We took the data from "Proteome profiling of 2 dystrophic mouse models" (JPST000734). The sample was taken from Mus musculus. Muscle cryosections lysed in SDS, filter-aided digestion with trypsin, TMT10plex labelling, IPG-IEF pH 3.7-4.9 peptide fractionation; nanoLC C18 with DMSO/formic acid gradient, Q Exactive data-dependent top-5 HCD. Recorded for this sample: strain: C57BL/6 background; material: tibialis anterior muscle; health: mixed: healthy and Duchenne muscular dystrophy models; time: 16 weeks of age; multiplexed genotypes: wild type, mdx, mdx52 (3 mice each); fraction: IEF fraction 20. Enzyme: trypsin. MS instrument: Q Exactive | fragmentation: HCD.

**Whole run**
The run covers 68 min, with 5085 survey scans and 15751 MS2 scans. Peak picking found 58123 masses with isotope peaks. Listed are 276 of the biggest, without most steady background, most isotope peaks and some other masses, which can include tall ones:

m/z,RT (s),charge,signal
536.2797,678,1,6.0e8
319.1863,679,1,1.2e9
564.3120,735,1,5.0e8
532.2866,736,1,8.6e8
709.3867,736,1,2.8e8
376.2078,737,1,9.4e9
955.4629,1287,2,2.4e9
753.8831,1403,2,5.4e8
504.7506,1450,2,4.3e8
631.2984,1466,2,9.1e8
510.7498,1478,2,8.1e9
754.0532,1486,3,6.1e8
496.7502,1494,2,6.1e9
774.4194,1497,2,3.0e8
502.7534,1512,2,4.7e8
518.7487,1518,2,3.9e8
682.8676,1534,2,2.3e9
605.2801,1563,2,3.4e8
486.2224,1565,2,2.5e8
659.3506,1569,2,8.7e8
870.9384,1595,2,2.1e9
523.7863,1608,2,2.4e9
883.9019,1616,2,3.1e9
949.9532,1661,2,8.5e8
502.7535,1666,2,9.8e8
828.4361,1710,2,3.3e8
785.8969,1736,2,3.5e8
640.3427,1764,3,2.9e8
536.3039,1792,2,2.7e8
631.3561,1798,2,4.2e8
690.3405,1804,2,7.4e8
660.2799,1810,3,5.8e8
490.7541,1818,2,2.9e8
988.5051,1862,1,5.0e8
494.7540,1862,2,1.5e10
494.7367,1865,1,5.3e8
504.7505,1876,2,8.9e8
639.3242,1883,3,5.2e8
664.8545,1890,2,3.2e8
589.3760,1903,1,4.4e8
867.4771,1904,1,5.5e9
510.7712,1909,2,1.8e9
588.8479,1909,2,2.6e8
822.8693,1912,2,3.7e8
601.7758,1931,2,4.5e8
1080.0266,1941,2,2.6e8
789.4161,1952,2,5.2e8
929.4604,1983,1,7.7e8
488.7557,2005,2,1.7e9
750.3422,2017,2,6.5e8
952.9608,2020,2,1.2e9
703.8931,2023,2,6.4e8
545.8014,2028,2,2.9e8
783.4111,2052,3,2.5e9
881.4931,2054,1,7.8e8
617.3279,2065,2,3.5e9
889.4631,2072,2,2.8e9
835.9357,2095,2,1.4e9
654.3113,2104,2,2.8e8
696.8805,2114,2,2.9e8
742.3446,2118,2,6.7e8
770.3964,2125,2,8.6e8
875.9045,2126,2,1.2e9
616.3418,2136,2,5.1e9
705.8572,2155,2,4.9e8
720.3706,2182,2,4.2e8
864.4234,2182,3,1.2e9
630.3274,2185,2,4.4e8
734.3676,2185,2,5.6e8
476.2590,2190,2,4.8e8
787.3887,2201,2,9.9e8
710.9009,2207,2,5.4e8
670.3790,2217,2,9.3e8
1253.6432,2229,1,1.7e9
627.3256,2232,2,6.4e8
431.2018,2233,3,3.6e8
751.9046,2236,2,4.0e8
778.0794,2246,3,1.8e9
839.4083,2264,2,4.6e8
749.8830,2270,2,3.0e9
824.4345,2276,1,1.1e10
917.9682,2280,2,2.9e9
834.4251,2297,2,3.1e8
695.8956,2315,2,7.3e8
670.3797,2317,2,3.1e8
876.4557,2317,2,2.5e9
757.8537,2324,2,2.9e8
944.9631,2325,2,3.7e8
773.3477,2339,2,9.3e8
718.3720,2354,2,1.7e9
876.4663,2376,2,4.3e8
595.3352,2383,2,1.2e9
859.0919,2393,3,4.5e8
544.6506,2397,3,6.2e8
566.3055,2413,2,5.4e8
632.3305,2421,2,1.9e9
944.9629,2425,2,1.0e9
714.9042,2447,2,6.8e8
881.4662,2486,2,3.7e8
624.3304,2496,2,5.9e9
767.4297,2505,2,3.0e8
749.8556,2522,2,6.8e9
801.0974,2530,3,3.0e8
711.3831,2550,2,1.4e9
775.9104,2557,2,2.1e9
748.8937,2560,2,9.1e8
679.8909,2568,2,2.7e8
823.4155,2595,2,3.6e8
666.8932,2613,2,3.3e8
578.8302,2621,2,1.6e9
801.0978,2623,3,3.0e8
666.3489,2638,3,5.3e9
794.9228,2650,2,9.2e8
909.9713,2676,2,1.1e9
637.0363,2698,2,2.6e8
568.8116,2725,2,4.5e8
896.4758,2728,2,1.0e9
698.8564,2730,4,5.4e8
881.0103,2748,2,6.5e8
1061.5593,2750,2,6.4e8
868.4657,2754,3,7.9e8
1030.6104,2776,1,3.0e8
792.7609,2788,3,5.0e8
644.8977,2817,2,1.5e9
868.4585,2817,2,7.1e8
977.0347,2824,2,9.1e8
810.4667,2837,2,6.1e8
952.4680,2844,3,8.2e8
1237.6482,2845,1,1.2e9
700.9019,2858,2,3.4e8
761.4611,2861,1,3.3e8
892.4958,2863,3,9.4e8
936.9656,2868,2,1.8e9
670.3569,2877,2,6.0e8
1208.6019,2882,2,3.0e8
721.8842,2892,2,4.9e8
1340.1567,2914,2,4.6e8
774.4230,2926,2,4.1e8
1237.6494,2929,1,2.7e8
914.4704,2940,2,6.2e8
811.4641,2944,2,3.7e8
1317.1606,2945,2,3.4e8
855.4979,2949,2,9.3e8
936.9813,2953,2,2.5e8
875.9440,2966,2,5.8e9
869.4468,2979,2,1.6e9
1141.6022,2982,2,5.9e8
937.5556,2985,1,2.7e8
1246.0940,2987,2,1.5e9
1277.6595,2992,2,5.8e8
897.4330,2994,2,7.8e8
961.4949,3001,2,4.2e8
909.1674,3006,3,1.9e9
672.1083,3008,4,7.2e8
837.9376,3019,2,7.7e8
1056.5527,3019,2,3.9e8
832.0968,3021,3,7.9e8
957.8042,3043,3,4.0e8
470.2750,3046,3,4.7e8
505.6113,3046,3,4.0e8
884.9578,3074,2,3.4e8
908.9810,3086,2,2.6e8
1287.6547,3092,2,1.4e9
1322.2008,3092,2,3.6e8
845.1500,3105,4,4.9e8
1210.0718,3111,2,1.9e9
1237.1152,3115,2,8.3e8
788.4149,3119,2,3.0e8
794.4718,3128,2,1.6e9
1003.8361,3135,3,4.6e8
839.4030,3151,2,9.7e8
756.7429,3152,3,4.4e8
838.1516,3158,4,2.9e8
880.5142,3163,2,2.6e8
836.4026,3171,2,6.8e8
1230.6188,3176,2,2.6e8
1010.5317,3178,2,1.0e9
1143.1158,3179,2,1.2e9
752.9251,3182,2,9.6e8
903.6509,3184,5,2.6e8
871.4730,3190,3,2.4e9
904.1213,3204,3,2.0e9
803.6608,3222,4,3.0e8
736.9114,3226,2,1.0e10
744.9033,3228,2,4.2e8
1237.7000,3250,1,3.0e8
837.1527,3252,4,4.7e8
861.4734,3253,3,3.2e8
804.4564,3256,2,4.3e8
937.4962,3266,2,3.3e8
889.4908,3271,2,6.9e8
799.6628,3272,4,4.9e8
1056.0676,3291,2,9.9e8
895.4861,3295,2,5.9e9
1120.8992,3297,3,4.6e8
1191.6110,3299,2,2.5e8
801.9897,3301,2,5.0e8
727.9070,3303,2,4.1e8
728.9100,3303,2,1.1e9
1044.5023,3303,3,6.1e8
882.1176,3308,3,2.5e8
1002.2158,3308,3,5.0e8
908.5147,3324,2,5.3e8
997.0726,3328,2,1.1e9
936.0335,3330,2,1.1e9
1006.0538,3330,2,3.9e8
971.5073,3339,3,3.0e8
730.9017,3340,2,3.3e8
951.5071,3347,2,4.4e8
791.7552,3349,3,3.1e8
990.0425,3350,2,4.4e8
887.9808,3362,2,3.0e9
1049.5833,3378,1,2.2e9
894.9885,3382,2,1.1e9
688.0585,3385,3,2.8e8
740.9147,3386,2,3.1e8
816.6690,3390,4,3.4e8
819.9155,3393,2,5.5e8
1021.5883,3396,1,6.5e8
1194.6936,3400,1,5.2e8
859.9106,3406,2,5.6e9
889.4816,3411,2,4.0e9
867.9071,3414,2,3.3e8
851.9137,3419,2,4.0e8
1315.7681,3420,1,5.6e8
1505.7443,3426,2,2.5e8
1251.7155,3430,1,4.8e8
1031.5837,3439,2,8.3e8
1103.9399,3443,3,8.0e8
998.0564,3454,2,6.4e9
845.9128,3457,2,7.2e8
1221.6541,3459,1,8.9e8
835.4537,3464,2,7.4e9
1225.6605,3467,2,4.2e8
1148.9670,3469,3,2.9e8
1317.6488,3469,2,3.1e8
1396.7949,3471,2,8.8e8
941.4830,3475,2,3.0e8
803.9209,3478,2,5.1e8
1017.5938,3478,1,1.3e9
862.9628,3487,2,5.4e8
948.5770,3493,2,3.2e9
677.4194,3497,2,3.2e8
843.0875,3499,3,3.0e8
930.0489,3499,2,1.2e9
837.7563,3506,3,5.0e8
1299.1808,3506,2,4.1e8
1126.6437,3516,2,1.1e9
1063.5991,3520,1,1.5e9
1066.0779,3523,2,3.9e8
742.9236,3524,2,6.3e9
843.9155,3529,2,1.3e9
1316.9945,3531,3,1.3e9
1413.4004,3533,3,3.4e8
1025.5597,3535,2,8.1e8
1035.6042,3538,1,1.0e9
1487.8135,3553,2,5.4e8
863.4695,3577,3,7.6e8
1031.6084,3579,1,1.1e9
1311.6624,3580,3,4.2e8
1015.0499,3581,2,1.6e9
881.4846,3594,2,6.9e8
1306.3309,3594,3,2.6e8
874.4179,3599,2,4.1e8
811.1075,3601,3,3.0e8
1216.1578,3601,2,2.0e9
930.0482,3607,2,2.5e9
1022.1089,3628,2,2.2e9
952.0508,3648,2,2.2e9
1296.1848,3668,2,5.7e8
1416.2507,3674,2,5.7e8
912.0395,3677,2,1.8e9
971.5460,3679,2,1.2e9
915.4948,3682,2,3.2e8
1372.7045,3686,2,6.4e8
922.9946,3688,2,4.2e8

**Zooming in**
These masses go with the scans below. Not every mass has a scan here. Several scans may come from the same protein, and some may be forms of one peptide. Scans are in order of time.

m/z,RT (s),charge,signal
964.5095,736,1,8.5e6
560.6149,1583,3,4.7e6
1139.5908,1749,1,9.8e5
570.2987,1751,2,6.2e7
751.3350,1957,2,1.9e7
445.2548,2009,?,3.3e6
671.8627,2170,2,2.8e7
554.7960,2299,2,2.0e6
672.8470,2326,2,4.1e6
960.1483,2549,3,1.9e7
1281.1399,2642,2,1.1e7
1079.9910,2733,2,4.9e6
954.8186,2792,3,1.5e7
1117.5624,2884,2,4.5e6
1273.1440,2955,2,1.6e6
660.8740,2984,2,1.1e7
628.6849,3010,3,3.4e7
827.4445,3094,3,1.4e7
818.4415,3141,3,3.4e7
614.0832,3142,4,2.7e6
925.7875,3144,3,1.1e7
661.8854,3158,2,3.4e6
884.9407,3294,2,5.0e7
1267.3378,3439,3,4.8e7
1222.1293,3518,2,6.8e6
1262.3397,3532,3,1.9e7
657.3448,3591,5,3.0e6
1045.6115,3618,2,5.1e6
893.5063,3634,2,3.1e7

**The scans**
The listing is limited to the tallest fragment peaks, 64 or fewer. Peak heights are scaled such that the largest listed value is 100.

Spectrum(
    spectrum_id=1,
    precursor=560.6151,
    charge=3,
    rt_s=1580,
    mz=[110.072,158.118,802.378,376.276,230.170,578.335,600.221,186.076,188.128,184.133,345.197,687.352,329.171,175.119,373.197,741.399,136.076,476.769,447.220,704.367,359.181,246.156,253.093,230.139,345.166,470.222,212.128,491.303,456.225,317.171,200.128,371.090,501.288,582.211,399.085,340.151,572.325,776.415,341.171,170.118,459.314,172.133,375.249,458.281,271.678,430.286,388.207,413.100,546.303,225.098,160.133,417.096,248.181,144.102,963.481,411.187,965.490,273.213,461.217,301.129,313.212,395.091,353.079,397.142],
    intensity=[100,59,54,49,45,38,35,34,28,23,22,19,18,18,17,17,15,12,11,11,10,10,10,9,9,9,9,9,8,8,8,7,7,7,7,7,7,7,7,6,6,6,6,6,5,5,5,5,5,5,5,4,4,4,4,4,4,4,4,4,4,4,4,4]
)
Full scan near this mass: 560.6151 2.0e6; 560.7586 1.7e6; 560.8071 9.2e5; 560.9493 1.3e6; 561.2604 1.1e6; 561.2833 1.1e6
Proposed peptide: (tmt)-DINDDHYSDK(tmt) (99%)
Fragment matches: {"110.072": "H immonium", "136.076": "Y immonium", "225.098": "internal DH-CO", "230.170": "intact tag", "246.156": "y2^2+", "253.093": "internal DH", "301.129": "internal HY", "345.197": "b1", "376.276": "y1", "430.286": "a2", "458.281": "b2", "461.217": "b6-H2O^2+", "470.222": "b6^2+", "491.303": "y2", "572.325": "b3", "578.335": "y3", "687.352": "b4", "741.399": "y4", "802.378": "b5"}

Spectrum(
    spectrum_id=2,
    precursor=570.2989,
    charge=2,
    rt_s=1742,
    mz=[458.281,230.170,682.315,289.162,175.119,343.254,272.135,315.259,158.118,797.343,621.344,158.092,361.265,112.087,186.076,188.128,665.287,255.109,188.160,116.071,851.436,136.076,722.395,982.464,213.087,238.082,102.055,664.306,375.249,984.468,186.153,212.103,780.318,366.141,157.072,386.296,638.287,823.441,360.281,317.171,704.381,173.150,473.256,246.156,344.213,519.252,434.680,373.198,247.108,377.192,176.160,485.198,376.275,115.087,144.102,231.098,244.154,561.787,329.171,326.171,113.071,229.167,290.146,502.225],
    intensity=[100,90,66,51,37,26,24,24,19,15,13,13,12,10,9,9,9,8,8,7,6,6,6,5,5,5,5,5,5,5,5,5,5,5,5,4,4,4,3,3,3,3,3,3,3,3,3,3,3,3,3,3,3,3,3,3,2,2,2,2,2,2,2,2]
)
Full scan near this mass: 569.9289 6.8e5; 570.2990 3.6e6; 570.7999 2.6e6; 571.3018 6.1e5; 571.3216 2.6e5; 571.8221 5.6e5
Proposed peptide: (tmt)-IN(deam)YTENR (99%)
Fragment matches: {"102.055": "E immonium", "112.087": "R-NH3 immonium", "136.076": "Y immonium", "158.092": "y1-NH3", "175.119": "y1", "213.087": "internal TE-H2O", "230.170": "intact tag", "231.098": "internal TE", "272.135": "y2-NH3", "289.162": "y2", "315.259": "a1", "343.254": "b1", "458.281": "b2", "502.225": "y4-NH3", "519.252": "y4", "561.787": "prec-NH3^2+", "621.344": "b3", "664.306": "y5-H2O", "665.287": "y5-NH3", "682.315": "y5", "704.381": "b4-H2O", "722.395": "b4", "780.318": "y6-NH3", "797.343": "y6", "823.441": "a5", "851.436": "b5"}

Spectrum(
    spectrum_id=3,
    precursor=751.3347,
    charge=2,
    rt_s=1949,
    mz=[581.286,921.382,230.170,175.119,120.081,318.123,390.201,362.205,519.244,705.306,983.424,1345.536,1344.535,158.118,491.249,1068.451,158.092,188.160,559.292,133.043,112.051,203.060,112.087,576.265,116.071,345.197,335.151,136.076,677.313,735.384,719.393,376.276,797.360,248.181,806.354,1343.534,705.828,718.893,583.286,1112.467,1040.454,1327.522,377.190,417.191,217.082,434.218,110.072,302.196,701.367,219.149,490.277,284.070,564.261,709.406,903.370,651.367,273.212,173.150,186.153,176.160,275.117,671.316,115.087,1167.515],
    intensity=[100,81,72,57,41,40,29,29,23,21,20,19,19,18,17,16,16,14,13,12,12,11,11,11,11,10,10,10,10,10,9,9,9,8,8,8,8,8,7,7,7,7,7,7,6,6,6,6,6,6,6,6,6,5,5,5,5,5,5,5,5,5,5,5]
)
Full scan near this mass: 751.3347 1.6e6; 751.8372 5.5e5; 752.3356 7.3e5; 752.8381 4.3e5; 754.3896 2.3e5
Proposed peptide: (tmt)-C(cam)EGETDFVC(cam)R (99%)
Fragment matches: {"112.087": "R-NH3 immonium", "120.081": "F immonium", "133.043": "C(cam) immonium", "158.092": "y1-NH3", "175.119": "y1", "217.082": "internal TD", "230.170": "intact tag", "318.123": "y2-NH3", "335.151": "y2", "362.205": "a1", "390.201": "b1", "417.191": "y3-NH3", "434.218": "y3", "491.249": "a2", "519.244": "b2", "564.261": "y4-NH3", "576.265": "b3", "581.286": "y4", "677.313": "a4", "705.306": "b4", "797.360": "y6", "806.354": "b5", "903.370": "b6-H2O", "921.382": "b6", "983.424": "y8", "1040.454": "a7", "1068.451": "b7", "1112.467": "y9", "1167.515": "b8"}

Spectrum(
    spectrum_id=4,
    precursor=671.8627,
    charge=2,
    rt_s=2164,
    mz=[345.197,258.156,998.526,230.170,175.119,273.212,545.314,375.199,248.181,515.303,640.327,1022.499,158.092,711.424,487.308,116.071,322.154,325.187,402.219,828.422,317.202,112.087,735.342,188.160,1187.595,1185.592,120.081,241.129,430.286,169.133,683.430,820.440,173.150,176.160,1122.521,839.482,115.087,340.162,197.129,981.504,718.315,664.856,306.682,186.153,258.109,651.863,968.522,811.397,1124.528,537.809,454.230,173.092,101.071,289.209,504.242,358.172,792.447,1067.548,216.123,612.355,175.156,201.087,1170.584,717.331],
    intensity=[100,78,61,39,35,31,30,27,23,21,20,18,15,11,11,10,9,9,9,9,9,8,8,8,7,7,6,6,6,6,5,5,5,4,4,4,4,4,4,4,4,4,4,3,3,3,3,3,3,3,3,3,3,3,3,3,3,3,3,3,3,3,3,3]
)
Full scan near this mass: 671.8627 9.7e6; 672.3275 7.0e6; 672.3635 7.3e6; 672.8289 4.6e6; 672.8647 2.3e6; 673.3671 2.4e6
Proposed peptide: (tmt)-DLGNLPEAQ(deam)R (95%)
Fragment matches: {"112.087": "R-NH3 immonium", "158.092": "y1-NH3", "173.092": "internal EA-CO", "175.119": "y1", "201.087": "internal EA", "230.170": "intact tag", "317.202": "a1", "325.187": "internal NLP", "345.197": "b1", "358.172": "y3-NH3", "375.199": "y3", "430.286": "a2", "454.230": "internal NLPE", "487.308": "a3", "504.242": "y4", "515.303": "b3", "811.397": "y7-NH3", "828.422": "y7", "839.482": "b6", "968.522": "b7", "981.504": "y9-NH3", "998.526": "y9"}

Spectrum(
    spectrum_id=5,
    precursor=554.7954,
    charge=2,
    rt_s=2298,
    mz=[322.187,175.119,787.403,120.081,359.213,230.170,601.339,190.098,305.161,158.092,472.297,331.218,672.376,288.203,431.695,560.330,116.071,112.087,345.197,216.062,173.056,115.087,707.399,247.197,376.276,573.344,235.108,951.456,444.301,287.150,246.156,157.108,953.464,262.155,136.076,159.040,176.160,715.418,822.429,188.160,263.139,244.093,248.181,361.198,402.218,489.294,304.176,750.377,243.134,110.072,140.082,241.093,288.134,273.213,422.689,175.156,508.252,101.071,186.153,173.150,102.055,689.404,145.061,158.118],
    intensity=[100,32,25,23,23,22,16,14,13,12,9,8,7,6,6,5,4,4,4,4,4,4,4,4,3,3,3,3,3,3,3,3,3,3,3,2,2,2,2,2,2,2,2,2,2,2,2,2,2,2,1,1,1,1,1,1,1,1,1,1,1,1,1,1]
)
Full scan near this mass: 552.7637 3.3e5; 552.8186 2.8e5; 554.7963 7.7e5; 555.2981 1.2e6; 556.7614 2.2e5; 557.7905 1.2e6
Proposed peptide: (tmt)-ELEADFR (99%)
Fragment matches: {"102.055": "E immonium", "112.087": "R-NH3 immonium", "120.081": "F immonium", "157.108": "y1-H2O", "158.092": "y1-NH3", "175.119": "y1", "230.170": "intact tag", "243.134": "internal LE", "304.176": "y2-H2O", "305.161": "y2-NH3", "322.187": "y2", "331.218": "a1", "359.213": "b1", "444.301": "a2", "472.297": "b2", "508.252": "y4", "573.344": "a3", "601.339": "b3", "672.376": "b4", "750.377": "y6", "787.403": "b5"}

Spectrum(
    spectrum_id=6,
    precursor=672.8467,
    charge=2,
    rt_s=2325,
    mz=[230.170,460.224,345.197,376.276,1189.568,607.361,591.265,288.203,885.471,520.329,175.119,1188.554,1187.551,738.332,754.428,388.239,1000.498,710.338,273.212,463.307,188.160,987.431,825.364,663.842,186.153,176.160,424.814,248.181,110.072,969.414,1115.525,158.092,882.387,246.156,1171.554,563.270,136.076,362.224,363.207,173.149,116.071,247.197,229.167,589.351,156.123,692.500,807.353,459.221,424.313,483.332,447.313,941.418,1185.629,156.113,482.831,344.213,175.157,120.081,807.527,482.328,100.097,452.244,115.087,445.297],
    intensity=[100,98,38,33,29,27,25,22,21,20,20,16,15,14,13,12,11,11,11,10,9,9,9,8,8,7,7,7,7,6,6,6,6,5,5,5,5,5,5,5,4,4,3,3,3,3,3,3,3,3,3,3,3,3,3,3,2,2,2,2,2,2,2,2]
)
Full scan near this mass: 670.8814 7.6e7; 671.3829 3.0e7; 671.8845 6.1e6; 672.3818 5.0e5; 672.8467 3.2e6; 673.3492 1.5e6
Proposed peptide: (tmt)-DN(deam)MFSGSK(tmt) (99%)
Fragment matches: {"120.081": "F immonium", "230.170": "intact tag", "345.197": "b1", "376.276": "y1", "445.297": "y2-H2O", "460.224": "b2", "463.307": "y2", "520.329": "y3", "563.270": "a3", "589.351": "y4-H2O", "591.265": "b3", "607.361": "y4", "663.842": "prec-H2O^2+", "710.338": "a4", "738.332": "b4", "754.428": "y5", "807.353": "b5-H2O", "825.364": "b5", "882.387": "b6", "885.471": "y6", "941.418": "a7", "969.414": "b7", "1000.498": "y7"}

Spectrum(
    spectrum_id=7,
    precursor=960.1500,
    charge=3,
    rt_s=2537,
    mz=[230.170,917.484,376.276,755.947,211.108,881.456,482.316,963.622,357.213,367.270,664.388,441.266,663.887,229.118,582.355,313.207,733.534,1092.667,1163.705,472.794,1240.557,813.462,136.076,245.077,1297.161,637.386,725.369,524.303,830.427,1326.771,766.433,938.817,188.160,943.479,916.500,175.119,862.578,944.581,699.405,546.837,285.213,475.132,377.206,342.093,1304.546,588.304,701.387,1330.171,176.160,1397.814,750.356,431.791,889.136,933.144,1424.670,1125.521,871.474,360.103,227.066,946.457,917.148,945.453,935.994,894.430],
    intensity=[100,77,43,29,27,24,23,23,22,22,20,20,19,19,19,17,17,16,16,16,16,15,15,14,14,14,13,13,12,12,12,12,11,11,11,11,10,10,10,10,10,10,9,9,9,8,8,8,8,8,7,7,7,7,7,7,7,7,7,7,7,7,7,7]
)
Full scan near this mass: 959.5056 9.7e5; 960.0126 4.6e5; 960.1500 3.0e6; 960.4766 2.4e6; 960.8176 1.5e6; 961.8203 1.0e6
Proposed peptide: (tmt)-M(ox)QM(ox)LEDEDDLAYAETEK(tmt)K(tmt) (99%)
Fragment matches: {"136.076": "Y immonium", "230.170": "intact tag", "342.093": "internal DED-H2O", "360.103": "internal DED", "367.270": "y2^2+", "376.276": "y1", "377.206": "b1", "431.791": "y3^2+", "441.266": "b2-CH4SO", "475.132": "internal DEDD", "482.316": "y4^2+", "546.837": "y5^2+", "582.355": "y6^2+", "588.304": "b3-CH4SO", "663.887": "y7^2+", "664.388": "y7^2+ isotope", "699.405": "y8^2+", "701.387": "b4-CH4SO", "733.534": "y2", "755.947": "y9^2+", "813.462": "y10^2+", "830.427": "b5-CH4SO", "862.578": "y3", "894.430": "b5", "938.817": "prec-CH4SO^3+", "945.453": "b6-CH4SO", "946.457": "b6-CH4SO isotope", "963.622": "y4", "1092.667": "y5", "1163.705": "y6", "1304.546": "b9-CH4SO", "1326.771": "y7", "1397.814": "y8"}

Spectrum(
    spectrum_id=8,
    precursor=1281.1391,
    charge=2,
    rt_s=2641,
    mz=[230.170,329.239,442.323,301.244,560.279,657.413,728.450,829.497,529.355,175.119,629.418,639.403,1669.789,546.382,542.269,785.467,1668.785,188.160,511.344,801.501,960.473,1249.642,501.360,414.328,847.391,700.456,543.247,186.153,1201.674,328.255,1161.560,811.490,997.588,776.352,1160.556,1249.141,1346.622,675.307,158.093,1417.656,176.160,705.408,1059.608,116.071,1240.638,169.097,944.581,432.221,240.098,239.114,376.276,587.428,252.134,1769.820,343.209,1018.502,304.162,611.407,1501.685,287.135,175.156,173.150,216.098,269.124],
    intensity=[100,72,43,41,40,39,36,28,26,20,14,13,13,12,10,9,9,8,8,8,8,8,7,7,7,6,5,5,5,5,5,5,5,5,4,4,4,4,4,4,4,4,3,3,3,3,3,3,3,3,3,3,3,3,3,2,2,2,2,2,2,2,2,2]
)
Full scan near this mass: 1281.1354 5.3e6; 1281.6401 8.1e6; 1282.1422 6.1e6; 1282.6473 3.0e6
Proposed peptide: (tmt)-VLSQATPAM(ox)AGEAELATDQQER (99%)
Fragment matches: {"158.093": "y1-NH3", "169.097": "internal PA", "175.119": "y1", "216.098": "internal SQ", "230.170": "intact tag", "287.135": "y2-NH3", "301.244": "a1", "304.162": "y2", "329.239": "b1", "414.328": "a2", "432.221": "y3", "442.323": "b2", "501.360": "a3", "511.344": "b3-H2O", "529.355": "b3", "542.269": "y4-H2O", "543.247": "y4-NH3", "560.279": "y4", "629.418": "a4", "639.403": "b4-H2O", "657.413": "b4", "675.307": "y5", "700.456": "a5", "728.450": "b5", "776.352": "y6", "801.501": "a6", "811.490": "b6-H2O", "829.497": "b6", "847.391": "y7", "960.473": "y8", "997.588": "b8", "1160.556": "y10", "1161.560": "y10 isotope", "1249.141": "prec-CH4SO^2+", "1249.642": "prec-CH4SO^2+ isotope", "1346.622": "y12", "1417.656": "y13", "1668.785": "y16-CH4SO", "1669.789": "y16-CH4SO isotope", "1769.820": "y17-CH4SO"}

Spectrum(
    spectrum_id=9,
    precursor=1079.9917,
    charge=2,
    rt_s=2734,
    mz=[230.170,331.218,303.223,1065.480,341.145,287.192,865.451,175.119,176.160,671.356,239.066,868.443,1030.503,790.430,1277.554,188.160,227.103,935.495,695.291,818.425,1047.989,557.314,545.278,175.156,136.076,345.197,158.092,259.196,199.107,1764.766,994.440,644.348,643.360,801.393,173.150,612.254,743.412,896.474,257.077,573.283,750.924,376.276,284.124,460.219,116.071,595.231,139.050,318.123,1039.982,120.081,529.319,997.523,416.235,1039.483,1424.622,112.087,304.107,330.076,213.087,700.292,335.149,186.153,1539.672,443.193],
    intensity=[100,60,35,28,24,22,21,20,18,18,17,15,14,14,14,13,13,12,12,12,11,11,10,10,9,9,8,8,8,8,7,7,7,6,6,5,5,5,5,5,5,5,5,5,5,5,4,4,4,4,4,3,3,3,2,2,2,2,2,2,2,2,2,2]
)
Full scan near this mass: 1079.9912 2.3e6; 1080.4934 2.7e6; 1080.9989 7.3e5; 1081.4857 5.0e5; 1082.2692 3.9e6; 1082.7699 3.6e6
Proposed peptide: (tmt)-TPENFPDAGLEM(ox)NYC(cam)R (99%)
Fragment matches: {"112.087": "R-NH3 immonium", "120.081": "F immonium", "136.076": "Y immonium", "158.092": "y1-NH3", "175.119": "y1", "230.170": "intact tag", "284.124": "internal PDA", "303.223": "a1", "318.123": "y2-NH3", "331.218": "b1", "335.149": "y2", "341.145": "internal PEN", "529.319": "a3", "557.314": "b3", "595.231": "y4-NH3", "612.254": "y4", "643.360": "a4", "671.356": "b4", "695.291": "y5-CH4SO", "700.292": "internal PENFPD", "790.430": "a5", "801.393": "b5-NH3", "818.425": "b5", "994.440": "y8-CH4SO", "1030.503": "b7", "1047.989": "prec-CH4SO^2+", "1065.480": "y9-CH4SO", "1277.554": "y11-CH4SO", "1424.622": "y12-CH4SO", "1764.766": "y15-CH4SO"}

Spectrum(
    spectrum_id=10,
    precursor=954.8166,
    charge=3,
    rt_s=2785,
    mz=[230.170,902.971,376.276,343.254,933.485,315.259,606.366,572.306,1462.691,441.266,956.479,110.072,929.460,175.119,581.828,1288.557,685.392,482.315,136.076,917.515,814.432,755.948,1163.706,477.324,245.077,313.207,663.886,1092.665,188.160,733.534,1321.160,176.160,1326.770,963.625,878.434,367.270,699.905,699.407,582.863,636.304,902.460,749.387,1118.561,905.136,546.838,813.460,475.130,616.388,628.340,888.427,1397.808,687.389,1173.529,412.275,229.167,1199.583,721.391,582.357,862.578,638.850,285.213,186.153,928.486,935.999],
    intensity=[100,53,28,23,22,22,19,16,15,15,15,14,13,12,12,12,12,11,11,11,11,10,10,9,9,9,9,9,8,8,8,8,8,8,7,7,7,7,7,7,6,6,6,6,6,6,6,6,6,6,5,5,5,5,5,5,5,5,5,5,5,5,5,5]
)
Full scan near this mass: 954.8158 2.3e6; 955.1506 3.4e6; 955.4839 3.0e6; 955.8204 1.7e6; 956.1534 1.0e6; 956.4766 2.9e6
Against scan 7, the neutral mass is about 16.00 Da lighter. Shared peaks include scan 7's y6, y6^2+, y7, y7^2+, y8, y8^2+, y9^2+ and y10^2+. Moved by the same mass: scan 7's b5 to 878.434.
Proposed peptide: (tmt)-MQM(ox)LEDEDDLAYAETEK(tmt)K(tmt) (50%); (tmt)-M(ox)QMLEDEDDLAYAETEK(tmt)K(tmt) (50%)
Localization is not certain.
Fragment matches (best match): {"136.076": "Y immonium", "230.170": "intact tag", "367.270": "y2^2+", "376.276": "y1", "475.130": "internal DEDD", "482.315": "y4^2+", "546.838": "y5^2+", "572.306": "b3-CH4SO", "582.357": "y6^2+", "582.863": "y6^2+ isotope", "636.304": "b3", "663.886": "y7^2+", "685.392": "b4-CH4SO", "699.407": "y8^2+", "699.905": "y8^2+ isotope", "721.391": "a4", "733.534": "y2", "749.387": "b4", "755.948": "y9^2+", "813.460": "y10^2+", "814.432": "b5-CH4SO", "862.578": "y3", "878.434": "b5", "929.460": "b6-CH4SO", "933.485": "prec-CH4SO^3+", "963.625": "y4", "1092.665": "y5", "1163.706": "y6", "1173.529": "b8-CH4SO", "1288.557": "b9-CH4SO", "1326.770": "y7", "1397.808": "y8"}

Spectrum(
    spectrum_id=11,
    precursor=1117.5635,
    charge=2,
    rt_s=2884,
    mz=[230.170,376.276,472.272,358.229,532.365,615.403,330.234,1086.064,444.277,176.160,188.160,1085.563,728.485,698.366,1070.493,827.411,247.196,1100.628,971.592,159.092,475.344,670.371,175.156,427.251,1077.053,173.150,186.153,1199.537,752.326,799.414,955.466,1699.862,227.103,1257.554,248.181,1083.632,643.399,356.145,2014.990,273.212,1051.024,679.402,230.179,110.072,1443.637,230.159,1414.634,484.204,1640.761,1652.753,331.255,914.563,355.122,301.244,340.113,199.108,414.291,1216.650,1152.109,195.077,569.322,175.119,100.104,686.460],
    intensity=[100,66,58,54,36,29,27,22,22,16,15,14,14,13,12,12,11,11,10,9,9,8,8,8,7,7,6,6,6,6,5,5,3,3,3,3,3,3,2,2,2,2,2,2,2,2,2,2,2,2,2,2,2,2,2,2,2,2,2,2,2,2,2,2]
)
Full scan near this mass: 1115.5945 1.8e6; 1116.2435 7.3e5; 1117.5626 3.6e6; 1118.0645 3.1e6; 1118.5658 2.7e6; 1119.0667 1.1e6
Proposed peptide: (tmt)-QNPEEQDEGWLM(ox)GVK(tmt) (98%)
Fragment matches: {"159.092": "W immonium", "199.108": "internal PE-CO", "227.103": "internal PE", "230.170": "intact tag", "330.234": "a1", "356.145": "internal PEE", "358.229": "b1", "376.276": "y1", "444.277": "a2", "472.272": "b2", "475.344": "y2", "484.204": "internal PEEQ", "532.365": "y3", "569.322": "b3", "615.403": "y4-CH4SO", "670.371": "a4", "679.402": "y4", "698.366": "b4", "728.485": "y5-CH4SO", "799.414": "a5", "827.411": "b5", "914.563": "y6-CH4SO", "955.466": "b6", "971.592": "y7-CH4SO", "1070.493": "b7", "1085.563": "prec-CH4SO^2+", "1086.064": "prec-CH4SO^2+ isotope", "1100.628": "y8-CH4SO", "1199.537": "b8"}

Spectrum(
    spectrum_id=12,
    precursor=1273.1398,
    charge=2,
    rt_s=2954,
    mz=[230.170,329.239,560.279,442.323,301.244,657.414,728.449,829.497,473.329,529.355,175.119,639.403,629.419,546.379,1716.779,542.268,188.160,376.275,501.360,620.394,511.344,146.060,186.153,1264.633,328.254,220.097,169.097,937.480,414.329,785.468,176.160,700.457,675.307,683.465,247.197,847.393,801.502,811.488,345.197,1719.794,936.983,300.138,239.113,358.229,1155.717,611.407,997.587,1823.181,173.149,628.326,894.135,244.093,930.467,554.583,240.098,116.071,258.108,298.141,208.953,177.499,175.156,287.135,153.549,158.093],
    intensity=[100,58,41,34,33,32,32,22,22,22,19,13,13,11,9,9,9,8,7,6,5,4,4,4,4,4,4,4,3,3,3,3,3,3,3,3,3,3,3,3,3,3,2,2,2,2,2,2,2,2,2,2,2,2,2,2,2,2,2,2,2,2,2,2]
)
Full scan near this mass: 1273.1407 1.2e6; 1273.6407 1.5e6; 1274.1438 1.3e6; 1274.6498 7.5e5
Against scan 8, the neutral mass is about 16.00 Da lighter. The peaks in common include that scan's b4, b5, b6, b8, y1, y4, y5 and y7.
Proposed peptide: (tmt)-VLSQATPAMAGEAELATDQQER (99%)
Fragment matches: {"158.093": "y1-NH3", "169.097": "internal PA", "175.119": "y1", "230.170": "intact tag", "240.098": "internal QE-H2O", "244.093": "internal DQ", "258.108": "internal QE", "287.135": "y2-NH3", "300.138": "internal PAM", "301.244": "a1", "329.239": "b1", "414.329": "a2", "442.323": "b2", "501.360": "a3", "511.344": "b3-H2O", "529.355": "b3", "542.268": "y4-H2O", "560.279": "y4", "629.419": "a4", "639.403": "b4-H2O", "657.414": "b4", "675.307": "y5", "700.457": "a5", "728.449": "b5", "801.502": "a6", "811.488": "b6-H2O", "829.497": "b6", "847.393": "y7", "997.587": "b8", "1264.633": "prec-NH3^2+", "1716.779": "y16"}

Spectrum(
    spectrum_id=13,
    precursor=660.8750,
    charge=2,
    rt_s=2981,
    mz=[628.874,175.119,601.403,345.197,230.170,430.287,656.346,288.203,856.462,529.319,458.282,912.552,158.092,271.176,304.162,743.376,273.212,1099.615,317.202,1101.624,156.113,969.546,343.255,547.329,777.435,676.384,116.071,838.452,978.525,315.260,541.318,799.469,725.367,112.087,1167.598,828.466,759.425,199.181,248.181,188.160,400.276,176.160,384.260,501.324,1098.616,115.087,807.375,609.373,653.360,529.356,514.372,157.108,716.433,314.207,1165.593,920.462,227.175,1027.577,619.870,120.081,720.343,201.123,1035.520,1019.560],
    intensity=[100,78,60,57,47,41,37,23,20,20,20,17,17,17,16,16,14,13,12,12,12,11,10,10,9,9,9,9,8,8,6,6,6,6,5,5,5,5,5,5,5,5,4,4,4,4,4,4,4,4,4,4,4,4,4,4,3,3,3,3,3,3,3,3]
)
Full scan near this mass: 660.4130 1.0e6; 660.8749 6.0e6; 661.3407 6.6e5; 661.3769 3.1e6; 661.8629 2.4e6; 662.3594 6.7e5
Proposed peptide: (tmt)-DIM(ox)DSLILR (99%)
Fragment matches: {"112.087": "R-NH3 immonium", "157.108": "y1-H2O", "158.092": "y1-NH3", "175.119": "y1", "230.170": "intact tag", "271.176": "y2-NH3", "288.203": "y2", "314.207": "internal SLI", "317.202": "a1", "345.197": "b1", "384.260": "y3-NH3", "430.287": "a2", "458.282": "b2", "514.372": "y4", "541.318": "b3-CH4SO", "601.403": "y5", "628.874": "prec-CH4SO^2+", "656.346": "b4-CH4SO", "716.433": "y6", "720.343": "b4", "743.376": "b5-CH4SO", "799.469": "y7-CH4SO", "807.375": "b5", "856.462": "b6-CH4SO", "912.552": "y8-CH4SO", "920.462": "b6", "969.546": "b7-CH4SO"}

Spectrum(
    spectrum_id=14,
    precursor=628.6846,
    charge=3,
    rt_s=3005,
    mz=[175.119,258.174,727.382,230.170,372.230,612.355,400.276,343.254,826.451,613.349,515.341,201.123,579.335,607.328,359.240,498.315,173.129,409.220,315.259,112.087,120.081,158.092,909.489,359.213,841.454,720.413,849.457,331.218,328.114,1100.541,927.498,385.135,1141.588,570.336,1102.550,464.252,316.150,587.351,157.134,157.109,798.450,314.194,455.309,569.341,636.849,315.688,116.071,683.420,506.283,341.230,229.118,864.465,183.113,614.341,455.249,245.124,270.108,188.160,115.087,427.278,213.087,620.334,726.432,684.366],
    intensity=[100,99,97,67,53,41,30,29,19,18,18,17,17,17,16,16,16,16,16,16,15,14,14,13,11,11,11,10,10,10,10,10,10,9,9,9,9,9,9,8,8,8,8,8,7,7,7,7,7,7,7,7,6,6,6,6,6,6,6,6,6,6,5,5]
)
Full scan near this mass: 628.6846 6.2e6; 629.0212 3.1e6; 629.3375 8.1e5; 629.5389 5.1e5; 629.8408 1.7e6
Proposed peptide: (tmt)-LGPDDVTVDIDAIRR (99%)
Fragment matches: {"112.087": "R-NH3 immonium", "157.109": "y1-H2O", "158.092": "y1-NH3", "173.129": "internal VT-CO", "175.119": "y1", "183.113": "internal VT-H2O", "201.123": "internal VT", "213.087": "internal PD", "229.118": "internal DI", "230.170": "intact tag", "258.174": "y4^2+", "270.108": "internal GPD", "314.194": "y2-NH3", "315.259": "a1", "315.688": "y5^2+", "316.150": "internal DVT", "328.114": "internal PDD", "331.218": "y2", "341.230": "internal AIR", "343.254": "b1", "372.230": "y6^2+", "385.135": "internal GPDD", "400.276": "b2", "427.278": "y3-NH3", "498.315": "y4-NH3", "515.341": "y4", "579.335": "y10^2+", "612.355": "b4", "636.849": "y11^2+", "726.432": "y6-NH3", "727.382": "b5", "798.450": "a6", "826.451": "b6", "841.454": "y7-NH3", "909.489": "b7-H2O", "927.498": "b7", "1141.588": "b9"}
Likely co-fragmented peptide: (tmt)-EFTLEFSR, 2+, precursor 629.34. Ions: y3 409.220, b2 506.283, b3 607.328, b4 720.413, b5 849.457

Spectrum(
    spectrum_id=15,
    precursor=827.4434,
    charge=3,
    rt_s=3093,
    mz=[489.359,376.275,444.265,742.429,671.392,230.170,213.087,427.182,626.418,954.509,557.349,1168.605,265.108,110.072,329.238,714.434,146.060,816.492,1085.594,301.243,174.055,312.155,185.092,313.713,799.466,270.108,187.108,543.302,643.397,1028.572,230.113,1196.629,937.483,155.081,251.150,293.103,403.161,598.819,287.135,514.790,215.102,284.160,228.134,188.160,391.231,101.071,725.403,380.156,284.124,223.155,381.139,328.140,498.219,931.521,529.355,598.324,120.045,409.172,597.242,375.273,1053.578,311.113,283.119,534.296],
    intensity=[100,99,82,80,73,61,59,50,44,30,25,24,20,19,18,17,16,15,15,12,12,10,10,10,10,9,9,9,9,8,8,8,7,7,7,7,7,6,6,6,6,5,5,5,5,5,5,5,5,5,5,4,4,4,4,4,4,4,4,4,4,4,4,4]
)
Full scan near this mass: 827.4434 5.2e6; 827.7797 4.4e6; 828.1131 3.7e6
Proposed peptide: (tmt)-VDINAPDVDVQGPDW(kyn)HLK(tmt) (90%)
Fragment matches: {"101.071": "Q immonium", "110.072": "H immonium", "155.081": "internal GP", "185.092": "internal PD-CO", "187.108": "internal DV-CO", "213.087": "internal PD", "215.102": "internal DV", "223.155": "internal HL-CO", "228.134": "internal IN", "230.170": "intact tag", "251.150": "internal HL", "270.108": "internal GPD", "284.124": "internal APD", "301.243": "a1", "312.155": "internal PDV", "313.713": "y3^2+", "328.140": "internal W(kyn)H", "329.238": "b1", "376.275": "y1", "403.161": "internal PDW(kyn)", "427.182": "internal PDVD", "444.265": "b2", "489.359": "y2", "514.790": "y6^2+", "529.355": "a3", "534.296": "y7-H2O^2+", "543.302": "y7^2+", "557.349": "b3", "598.324": "y8-H2O^2+", "598.819": "y8-NH3^2+", "626.418": "y3", "643.397": "a4", "671.392": "b4", "714.434": "a5", "725.403": "b5-NH3", "742.429": "b5", "799.466": "y4-NH3", "816.492": "y4", "931.521": "y5", "937.483": "b7-NH3", "954.509": "b7", "1028.572": "y6", "1053.578": "b8", "1085.594": "y7", "1168.605": "b9", "1196.629": "y8-NH3"}

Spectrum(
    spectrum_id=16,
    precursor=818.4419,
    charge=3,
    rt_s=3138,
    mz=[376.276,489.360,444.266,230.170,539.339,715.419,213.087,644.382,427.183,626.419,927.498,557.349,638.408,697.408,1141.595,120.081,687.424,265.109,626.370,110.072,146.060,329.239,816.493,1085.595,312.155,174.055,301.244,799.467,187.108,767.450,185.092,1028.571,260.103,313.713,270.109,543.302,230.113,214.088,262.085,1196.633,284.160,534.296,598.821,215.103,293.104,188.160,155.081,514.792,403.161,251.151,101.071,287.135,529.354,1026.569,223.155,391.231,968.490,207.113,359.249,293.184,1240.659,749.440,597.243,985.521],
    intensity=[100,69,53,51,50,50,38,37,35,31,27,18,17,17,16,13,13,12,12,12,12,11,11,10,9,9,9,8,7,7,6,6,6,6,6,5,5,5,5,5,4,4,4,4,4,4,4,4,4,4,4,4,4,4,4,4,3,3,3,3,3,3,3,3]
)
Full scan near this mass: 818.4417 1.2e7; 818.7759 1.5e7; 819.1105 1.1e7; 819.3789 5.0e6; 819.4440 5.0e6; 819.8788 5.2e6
Proposed peptide: (tmt)-VDISAPDVDVQGPDW(kyn)HLK(tmt) (90%)
Fragment matches: {"101.071": "Q immonium", "110.072": "H immonium", "155.081": "internal GP", "185.092": "internal PD-CO", "187.108": "internal DV-CO", "213.087": "internal PD", "215.103": "internal DV", "223.155": "internal HL-CO", "230.170": "intact tag", "251.151": "internal HL", "270.109": "internal GPD", "301.244": "a1", "312.155": "internal PDV", "313.713": "y3^2+", "329.239": "b1", "359.249": "y1-NH3", "376.276": "y1", "403.161": "internal PDW(kyn)", "427.183": "internal PDVD", "444.266": "b2", "489.360": "y2", "514.792": "y6^2+", "529.354": "a3", "534.296": "y7-H2O^2+", "539.339": "b3-H2O", "543.302": "y7^2+", "557.349": "b3", "598.821": "y8-NH3^2+", "626.370": "b4-H2O", "626.419": "y3", "644.382": "b4", "687.424": "a5", "697.408": "b5-H2O", "715.419": "b5", "799.467": "y4-NH3", "816.493": "y4", "927.498": "b7", "1026.569": "b8", "1028.571": "y6", "1085.595": "y7", "1141.595": "b9", "1196.633": "y8-NH3", "1240.659": "b10"}

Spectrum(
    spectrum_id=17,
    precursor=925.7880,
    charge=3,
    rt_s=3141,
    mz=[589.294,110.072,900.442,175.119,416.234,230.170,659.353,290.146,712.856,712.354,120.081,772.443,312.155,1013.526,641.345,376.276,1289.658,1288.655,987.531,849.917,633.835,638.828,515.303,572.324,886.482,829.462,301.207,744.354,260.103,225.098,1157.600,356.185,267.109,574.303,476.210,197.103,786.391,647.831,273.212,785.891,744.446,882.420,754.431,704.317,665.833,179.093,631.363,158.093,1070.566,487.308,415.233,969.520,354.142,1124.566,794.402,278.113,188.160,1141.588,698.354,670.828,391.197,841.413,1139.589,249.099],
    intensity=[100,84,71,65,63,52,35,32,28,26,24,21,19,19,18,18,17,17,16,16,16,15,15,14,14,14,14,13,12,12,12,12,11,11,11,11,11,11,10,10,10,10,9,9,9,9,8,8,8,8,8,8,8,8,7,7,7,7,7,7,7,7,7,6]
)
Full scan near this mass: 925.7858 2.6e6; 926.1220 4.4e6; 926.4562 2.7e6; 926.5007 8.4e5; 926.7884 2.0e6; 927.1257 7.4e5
Proposed peptide: (tmt)-ADVGSIGGTM(ox)SHEFQLPVDIGEDR (99%)
Fragment matches: {"110.072": "H immonium", "120.081": "F immonium", "158.093": "y1-NH3", "175.119": "y1", "197.103": "internal SH-CO", "225.098": "internal SH", "230.170": "intact tag", "249.099": "internal HE-H2O", "267.109": "internal HE", "273.212": "a1", "290.146": "y2", "301.207": "b1", "312.155": "internal PVD", "354.142": "internal SHE", "416.234": "b2", "476.210": "y4", "487.308": "a3", "515.303": "b3", "572.324": "b4", "589.294": "y5", "631.363": "a5", "641.345": "b5-H2O", "659.353": "b5", "670.828": "b12-H2O^2+", "704.317": "y6", "744.354": "b13^2+", "744.446": "a6", "754.431": "b6-H2O", "772.443": "b6", "829.462": "b7", "886.482": "b8", "900.442": "y8", "969.520": "b9-H2O", "987.531": "b9", "1013.526": "y9", "1070.566": "b10-CH4SO", "1124.566": "y10-NH3", "1141.588": "y10", "1157.600": "b11-CH4SO", "1288.655": "y11", "1289.658": "y11 isotope"}

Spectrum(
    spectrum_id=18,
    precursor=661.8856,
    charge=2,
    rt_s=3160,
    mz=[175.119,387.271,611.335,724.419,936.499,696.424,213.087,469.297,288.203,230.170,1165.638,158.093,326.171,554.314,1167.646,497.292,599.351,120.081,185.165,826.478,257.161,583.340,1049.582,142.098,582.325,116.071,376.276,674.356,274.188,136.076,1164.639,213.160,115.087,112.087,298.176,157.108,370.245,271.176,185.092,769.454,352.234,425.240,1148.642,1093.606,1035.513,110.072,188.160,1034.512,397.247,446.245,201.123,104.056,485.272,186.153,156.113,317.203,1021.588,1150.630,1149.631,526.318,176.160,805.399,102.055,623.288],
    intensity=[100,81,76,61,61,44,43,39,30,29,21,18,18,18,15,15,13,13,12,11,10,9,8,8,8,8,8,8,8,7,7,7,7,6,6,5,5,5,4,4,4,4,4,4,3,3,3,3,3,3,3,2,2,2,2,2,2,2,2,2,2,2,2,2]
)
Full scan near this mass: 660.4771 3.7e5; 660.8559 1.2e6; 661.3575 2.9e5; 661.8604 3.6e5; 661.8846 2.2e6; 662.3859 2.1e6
Proposed peptide: (tmt)-D(-h2o)GLGGLPDIVR (85%); something else (15%)
Fragment matches: {"112.087": "R-NH3 immonium", "157.108": "y1-H2O", "158.093": "y1-NH3", "175.119": "y1", "185.092": "internal PD-CO", "185.165": "internal IV-CO", "213.087": "internal PD", "213.160": "internal IV", "230.170": "intact tag", "257.161": "y2-NH3", "274.188": "y2", "326.171": "internal LPD", "370.245": "y3-NH3", "387.271": "y3", "425.240": "internal PDIV", "469.297": "a3", "485.272": "y4-NH3", "497.292": "b3", "526.318": "a4", "554.314": "b4", "582.325": "y5-NH3", "583.340": "a5", "599.351": "y5", "611.335": "b5", "696.424": "a6", "724.419": "b6", "769.454": "y7", "826.478": "y8", "936.499": "b8", "1021.588": "a9", "1049.582": "b9", "1148.642": "b10"}

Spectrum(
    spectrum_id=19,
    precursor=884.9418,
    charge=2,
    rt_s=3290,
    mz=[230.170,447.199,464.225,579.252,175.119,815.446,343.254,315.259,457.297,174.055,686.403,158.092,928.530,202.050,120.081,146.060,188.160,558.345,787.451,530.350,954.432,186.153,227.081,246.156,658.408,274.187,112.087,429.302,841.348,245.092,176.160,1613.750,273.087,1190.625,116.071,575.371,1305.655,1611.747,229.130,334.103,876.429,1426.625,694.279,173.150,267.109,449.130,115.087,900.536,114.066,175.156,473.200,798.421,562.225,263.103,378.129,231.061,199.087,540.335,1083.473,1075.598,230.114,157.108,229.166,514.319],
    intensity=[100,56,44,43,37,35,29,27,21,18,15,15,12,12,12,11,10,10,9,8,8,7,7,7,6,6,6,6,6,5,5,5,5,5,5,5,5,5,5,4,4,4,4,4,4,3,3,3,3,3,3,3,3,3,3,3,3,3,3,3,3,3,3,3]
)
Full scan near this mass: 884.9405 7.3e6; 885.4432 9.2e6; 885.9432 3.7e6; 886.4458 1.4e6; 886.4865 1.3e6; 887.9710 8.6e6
Proposed peptide: (tmt)-LNTQEIFDDW(diox)AR (90%)
Fragment matches: {"112.087": "R-NH3 immonium", "120.081": "F immonium", "157.108": "y1-H2O", "158.092": "y1-NH3", "175.119": "y1", "229.130": "y2-NH3", "230.114": "internal TQ", "230.170": "intact tag", "231.061": "internal DD", "246.156": "y2", "263.103": "internal FD", "315.259": "a1", "334.103": "internal DW(diox)", "343.254": "b1", "378.129": "internal FDD", "429.302": "a2", "447.199": "y3-NH3", "449.130": "internal DDW(diox)", "457.297": "b2", "464.225": "y3", "473.200": "internal NTQE", "530.350": "a3", "540.335": "b3-H2O", "558.345": "b3", "562.225": "y4-NH3", "579.252": "y4", "658.408": "a4", "686.403": "b4", "694.279": "y5", "787.451": "a5", "798.421": "b5-NH3", "815.446": "b5", "841.348": "y6", "876.429": "prec-NH3^2+", "900.536": "a6", "928.530": "b6", "954.432": "y7", "1075.598": "b7", "1083.473": "y8", "1190.625": "b8", "1305.655": "b9", "1426.625": "y11"}

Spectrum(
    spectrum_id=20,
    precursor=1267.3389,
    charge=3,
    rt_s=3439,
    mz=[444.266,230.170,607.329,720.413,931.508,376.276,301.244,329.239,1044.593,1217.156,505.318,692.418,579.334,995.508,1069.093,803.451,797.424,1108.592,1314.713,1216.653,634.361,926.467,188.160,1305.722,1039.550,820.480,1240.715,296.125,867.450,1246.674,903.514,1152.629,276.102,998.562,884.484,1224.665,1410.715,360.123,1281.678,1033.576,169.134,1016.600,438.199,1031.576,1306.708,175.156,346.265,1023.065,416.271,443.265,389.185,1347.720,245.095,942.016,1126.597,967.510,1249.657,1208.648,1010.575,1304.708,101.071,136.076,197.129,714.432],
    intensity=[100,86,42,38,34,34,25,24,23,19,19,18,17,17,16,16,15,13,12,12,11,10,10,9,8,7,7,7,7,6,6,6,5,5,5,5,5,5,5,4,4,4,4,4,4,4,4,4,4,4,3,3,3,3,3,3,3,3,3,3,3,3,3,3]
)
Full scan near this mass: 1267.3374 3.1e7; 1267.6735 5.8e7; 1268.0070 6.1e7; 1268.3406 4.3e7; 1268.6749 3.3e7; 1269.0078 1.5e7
Proposed peptide: (tmt)-VDYIM(ox)QLPVPM(ox)DAALNK(tmt)EELLEYEEK(tmt) (99%)
Fragment matches: {"101.071": "Q immonium", "136.076": "Y immonium", "169.134": "internal PV-CO", "197.129": "internal PV", "230.170": "intact tag", "245.095": "internal PM(ox)", "276.102": "internal M(ox)Q", "301.244": "a1", "329.239": "b1", "360.123": "internal PM(ox)D", "376.276": "y1", "389.185": "internal IM(ox)Q", "416.271": "a2", "444.266": "b2", "505.318": "y2", "579.334": "a3", "607.329": "b3", "634.361": "y3", "692.418": "a4", "714.432": "internal LNK(tmt)E", "720.413": "b4", "797.424": "y4", "803.451": "b5-CH4SO", "867.450": "b5", "926.467": "y5", "931.508": "b6-CH4SO", "967.510": "a6", "995.508": "b6", "1033.576": "y13^2+", "1039.550": "y6", "1044.593": "b7-CH4SO", "1069.093": "y14^2+", "1108.592": "b7", "1126.597": "y15^2+", "1152.629": "y7", "1240.715": "b9-CH4SO", "1281.678": "y8", "1304.708": "b9", "1410.715": "y9"}

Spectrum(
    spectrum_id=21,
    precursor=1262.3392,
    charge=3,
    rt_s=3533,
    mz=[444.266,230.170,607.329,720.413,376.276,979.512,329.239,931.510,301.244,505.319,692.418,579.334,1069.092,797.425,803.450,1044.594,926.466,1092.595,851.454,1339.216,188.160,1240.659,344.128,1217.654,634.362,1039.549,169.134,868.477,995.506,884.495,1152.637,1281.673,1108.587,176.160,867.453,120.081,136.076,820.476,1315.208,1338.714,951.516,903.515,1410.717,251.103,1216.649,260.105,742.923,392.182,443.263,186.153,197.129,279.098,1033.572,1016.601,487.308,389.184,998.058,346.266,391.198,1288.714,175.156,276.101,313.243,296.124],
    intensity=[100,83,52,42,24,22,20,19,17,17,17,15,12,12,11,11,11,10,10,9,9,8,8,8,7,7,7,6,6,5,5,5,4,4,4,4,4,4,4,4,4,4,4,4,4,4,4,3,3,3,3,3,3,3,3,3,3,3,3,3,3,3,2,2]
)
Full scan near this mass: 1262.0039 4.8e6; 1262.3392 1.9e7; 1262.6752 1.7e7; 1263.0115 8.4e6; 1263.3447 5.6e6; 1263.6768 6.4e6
Proposed peptide: (tmt)-VDYIM(ox)QLPVPMDAALNK(tmt)EELLEYEEK(tmt) picked at isotope +1 (55%); (tmt)-VDYIMQLPVPM(ox)DAALNK(tmt)EELLEYEEK(tmt) picked at isotope +1 (30%); (tmt)-VDYIMQLP(ox)VPMDAALNK(tmt)EELLEYEEK(tmt) picked at isotope +1 (5%)
Localization is not certain.
Fragment matches (best match): {"136.076": "Y immonium", "169.134": "internal PV-CO", "197.129": "internal PV", "230.170": "intact tag", "251.103": "internal DY-CO", "276.101": "internal M(ox)Q", "279.098": "internal DY", "301.244": "a1", "329.239": "b1", "344.128": "internal PMD", "376.276": "y1", "389.184": "internal IM(ox)Q", "392.182": "internal DYI", "444.266": "b2", "487.308": "y2-H2O", "505.319": "y2", "579.334": "a3", "607.329": "b3", "634.362": "y3", "692.418": "a4", "720.413": "b4", "797.425": "y4", "803.450": "b5-CH4SO", "867.453": "b5", "884.495": "y10^2+", "926.466": "y5", "931.510": "b6-CH4SO", "995.506": "b6", "998.058": "y12^2+", "1033.572": "y13^2+", "1039.549": "y6", "1044.594": "b7-CH4SO", "1069.092": "y14^2+", "1108.587": "b7", "1152.637": "y7", "1240.659": "y17^2+", "1281.673": "y8", "1338.714": "y19^2+", "1339.216": "y19^2+ isotope", "1410.717": "y9"}

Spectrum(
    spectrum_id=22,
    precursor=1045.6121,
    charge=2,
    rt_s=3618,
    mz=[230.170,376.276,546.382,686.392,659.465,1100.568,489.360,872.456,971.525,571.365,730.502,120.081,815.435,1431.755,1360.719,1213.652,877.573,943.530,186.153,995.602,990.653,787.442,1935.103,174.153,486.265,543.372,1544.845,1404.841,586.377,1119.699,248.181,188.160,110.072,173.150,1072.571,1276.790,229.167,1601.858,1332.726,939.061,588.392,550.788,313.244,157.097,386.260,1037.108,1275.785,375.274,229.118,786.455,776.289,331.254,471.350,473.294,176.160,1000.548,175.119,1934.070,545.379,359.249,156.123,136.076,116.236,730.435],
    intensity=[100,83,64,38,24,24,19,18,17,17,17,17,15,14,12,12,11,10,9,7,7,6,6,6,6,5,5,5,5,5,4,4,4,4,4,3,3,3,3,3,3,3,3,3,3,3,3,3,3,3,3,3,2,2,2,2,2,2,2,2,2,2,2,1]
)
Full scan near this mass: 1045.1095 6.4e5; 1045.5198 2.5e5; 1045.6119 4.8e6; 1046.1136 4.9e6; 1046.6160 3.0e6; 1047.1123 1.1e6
Proposed peptide: (tmt)-LK(succ)DEGVELFAIGIK(tmt) (90%)
Fragment matches: {"120.081": "F immonium", "157.097": "internal GV", "229.118": "internal VE", "230.170": "intact tag", "359.249": "y1-NH3", "376.276": "y1", "471.350": "y2-H2O", "489.360": "y2", "543.372": "a2", "546.382": "y3", "550.788": "b7^2+", "571.365": "b2", "659.465": "y4", "686.392": "b3", "730.502": "y5", "787.442": "a4", "815.435": "b4", "872.456": "b5", "877.573": "y6", "943.530": "a6", "971.525": "b6", "990.653": "y7", "1072.571": "a7", "1100.568": "b7", "1119.699": "y8", "1213.652": "b8", "1275.785": "y10", "1276.790": "y10 isotope", "1332.726": "a9", "1360.719": "b9", "1404.841": "y11", "1431.755": "b10", "1544.845": "b11", "1601.858": "b12"}

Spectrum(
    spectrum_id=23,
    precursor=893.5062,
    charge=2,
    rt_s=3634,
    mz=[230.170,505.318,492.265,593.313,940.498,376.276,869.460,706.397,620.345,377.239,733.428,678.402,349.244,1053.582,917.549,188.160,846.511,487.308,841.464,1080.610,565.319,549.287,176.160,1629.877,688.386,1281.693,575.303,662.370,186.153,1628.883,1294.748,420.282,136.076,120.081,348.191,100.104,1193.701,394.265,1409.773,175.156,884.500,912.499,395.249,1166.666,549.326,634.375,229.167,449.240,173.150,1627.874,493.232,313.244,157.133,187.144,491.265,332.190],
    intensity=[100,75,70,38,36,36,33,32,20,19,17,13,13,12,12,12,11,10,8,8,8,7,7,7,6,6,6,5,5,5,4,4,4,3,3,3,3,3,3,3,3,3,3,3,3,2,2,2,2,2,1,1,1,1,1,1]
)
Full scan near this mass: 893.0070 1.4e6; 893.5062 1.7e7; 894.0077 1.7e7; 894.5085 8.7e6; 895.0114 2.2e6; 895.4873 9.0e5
Proposed peptide: (tmt)-FDTLYAILDEK(tmt) (99%)
Fragment matches: {"120.081": "F immonium", "136.076": "Y immonium", "230.170": "intact tag", "348.191": "internal LYA", "349.244": "a1", "376.276": "y1", "377.239": "b1", "449.240": "internal TLYA", "487.308": "y2-H2O", "492.265": "b2", "493.232": "internal DTLY", "505.318": "y2", "565.319": "a3", "575.303": "b3-H2O", "593.313": "b3", "620.345": "y3", "678.402": "a4", "688.386": "b4-H2O", "706.397": "b4", "733.428": "y4", "841.464": "a5", "846.511": "y5", "869.460": "b5", "884.500": "prec-H2O^2+", "912.499": "a6", "917.549": "y6", "940.498": "b6", "1053.582": "b7", "1080.610": "y7", "1166.666": "b8", "1193.701": "y8", "1281.693": "b9", "1294.748": "y9", "1409.773": "y10"}

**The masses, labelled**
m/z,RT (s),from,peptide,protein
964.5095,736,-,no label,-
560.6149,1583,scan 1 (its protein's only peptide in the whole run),(tmt)-DINDDHYSDK(tmt),Prorp (rests on one peptide)
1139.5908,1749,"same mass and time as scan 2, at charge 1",(tmt)-IN(deam)YTENR,Gpi
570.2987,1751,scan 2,(tmt)-IN(deam)YTENR,Gpi
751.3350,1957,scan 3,(tmt)-C(cam)EGETDFVC(cam)R,Plg
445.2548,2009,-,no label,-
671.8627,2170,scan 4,(tmt)-DLGNLPEAQ(deam)R,Stbd1
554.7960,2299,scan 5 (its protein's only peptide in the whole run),(tmt)-ELEADFR,Cog4 (rests on one peptide)
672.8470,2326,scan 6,(tmt)-DN(deam)MFSGSK(tmt),Gpi
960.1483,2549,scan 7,(tmt)-M(ox)QM(ox)LEDEDDLAYAETEK(tmt)K(tmt),Dync1h1
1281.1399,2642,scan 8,(tmt)-VLSQATPAM(ox)AGEAELATDQQER,Hspbp1
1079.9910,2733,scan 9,(tmt)-TPENFPDAGLEM(ox)NYC(cam)R,Plg
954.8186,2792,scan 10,(tmt)-MQM(ox)LEDEDDLAYAETEK(tmt)K(tmt) (site uncertain),Dync1h1
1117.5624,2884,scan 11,(tmt)-QNPEEQDEGWLM(ox)GVK(tmt),Bin1
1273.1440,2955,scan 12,(tmt)-VLSQATPAMAGEAELATDQQER,Hspbp1
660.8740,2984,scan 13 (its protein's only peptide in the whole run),(tmt)-DIM(ox)DSLILR,Lrrc47 (rests on one peptide)
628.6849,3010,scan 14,(tmt)-LGPDDVTVDIDAIRR,Ube3a
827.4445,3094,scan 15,(tmt)-VDINAPDVDVQGPDW(kyn)HLK(tmt),Ahnak
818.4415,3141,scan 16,(tmt)-VDISAPDVDVQGPDW(kyn)HLK(tmt),Ahnak
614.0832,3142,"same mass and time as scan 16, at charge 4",(tmt)-VDISAPDVDVQGPDW(kyn)HLK(tmt),Ahnak
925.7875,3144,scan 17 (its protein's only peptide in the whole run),(tmt)-ADVGSIGGTM(ox)SHEFQLPVDIGEDR,Pars2 (rests on one peptide)
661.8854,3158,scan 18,(tmt)-D(-h2o)GLGGLPDIVR,Usp5
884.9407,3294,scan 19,(tmt)-LNTQEIFDDW(diox)AR,Dync1h1
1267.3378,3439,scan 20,(tmt)-VDYIM(ox)QLPVPM(ox)DAALNK(tmt)EELLEYEEK(tmt),Usp5
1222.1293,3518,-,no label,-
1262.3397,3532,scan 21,(tmt)-VDYIM(ox)QLPVPMDAALNK(tmt)EELLEYEEK(tmt) picked at isotope +1 (site uncertain),Usp5
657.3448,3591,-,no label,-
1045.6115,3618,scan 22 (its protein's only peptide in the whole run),(tmt)-LK(succ)DEGVELFAIGIK(tmt),Col12a1 (rests on one peptide)
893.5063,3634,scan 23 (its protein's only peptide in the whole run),(tmt)-FDTLYAILDEK(tmt),Trim63 (rests on one peptide)

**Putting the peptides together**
- Scans 2 and 6: 2 peptides of Glucose-6-phosphate isomerase (Gpi, P06745). These scans cover residues 82-96 of its 558 residues.
- Scans 3 and 9: 2 peptides of Plasminogen (Plg, P20918). These scans cover residues 53-62 and 412-427 of its 812 residues.
- Scans 7, 10 and 19: 2 peptides of Cytoplasmic dynein 1 heavy chain 1 (Dync1h1, Q9JHU4). These scans cover residues 691-702 and 4344-4361 of its 4644 residues.
- Scans 15 and 16: 2 peptides of AHNAK nucleoprotein (Ahnak, E9Q616). These scans cover residues 1235-1252 and 2478-2495 of its 5656 residues.
- Scans 18, 20 and 21: 2 peptides of Ubiquitin carboxyl-terminal hydrolase 5 (Usp5, P56399). These scans cover residues 134-144 and 483-508 of its 858 residues.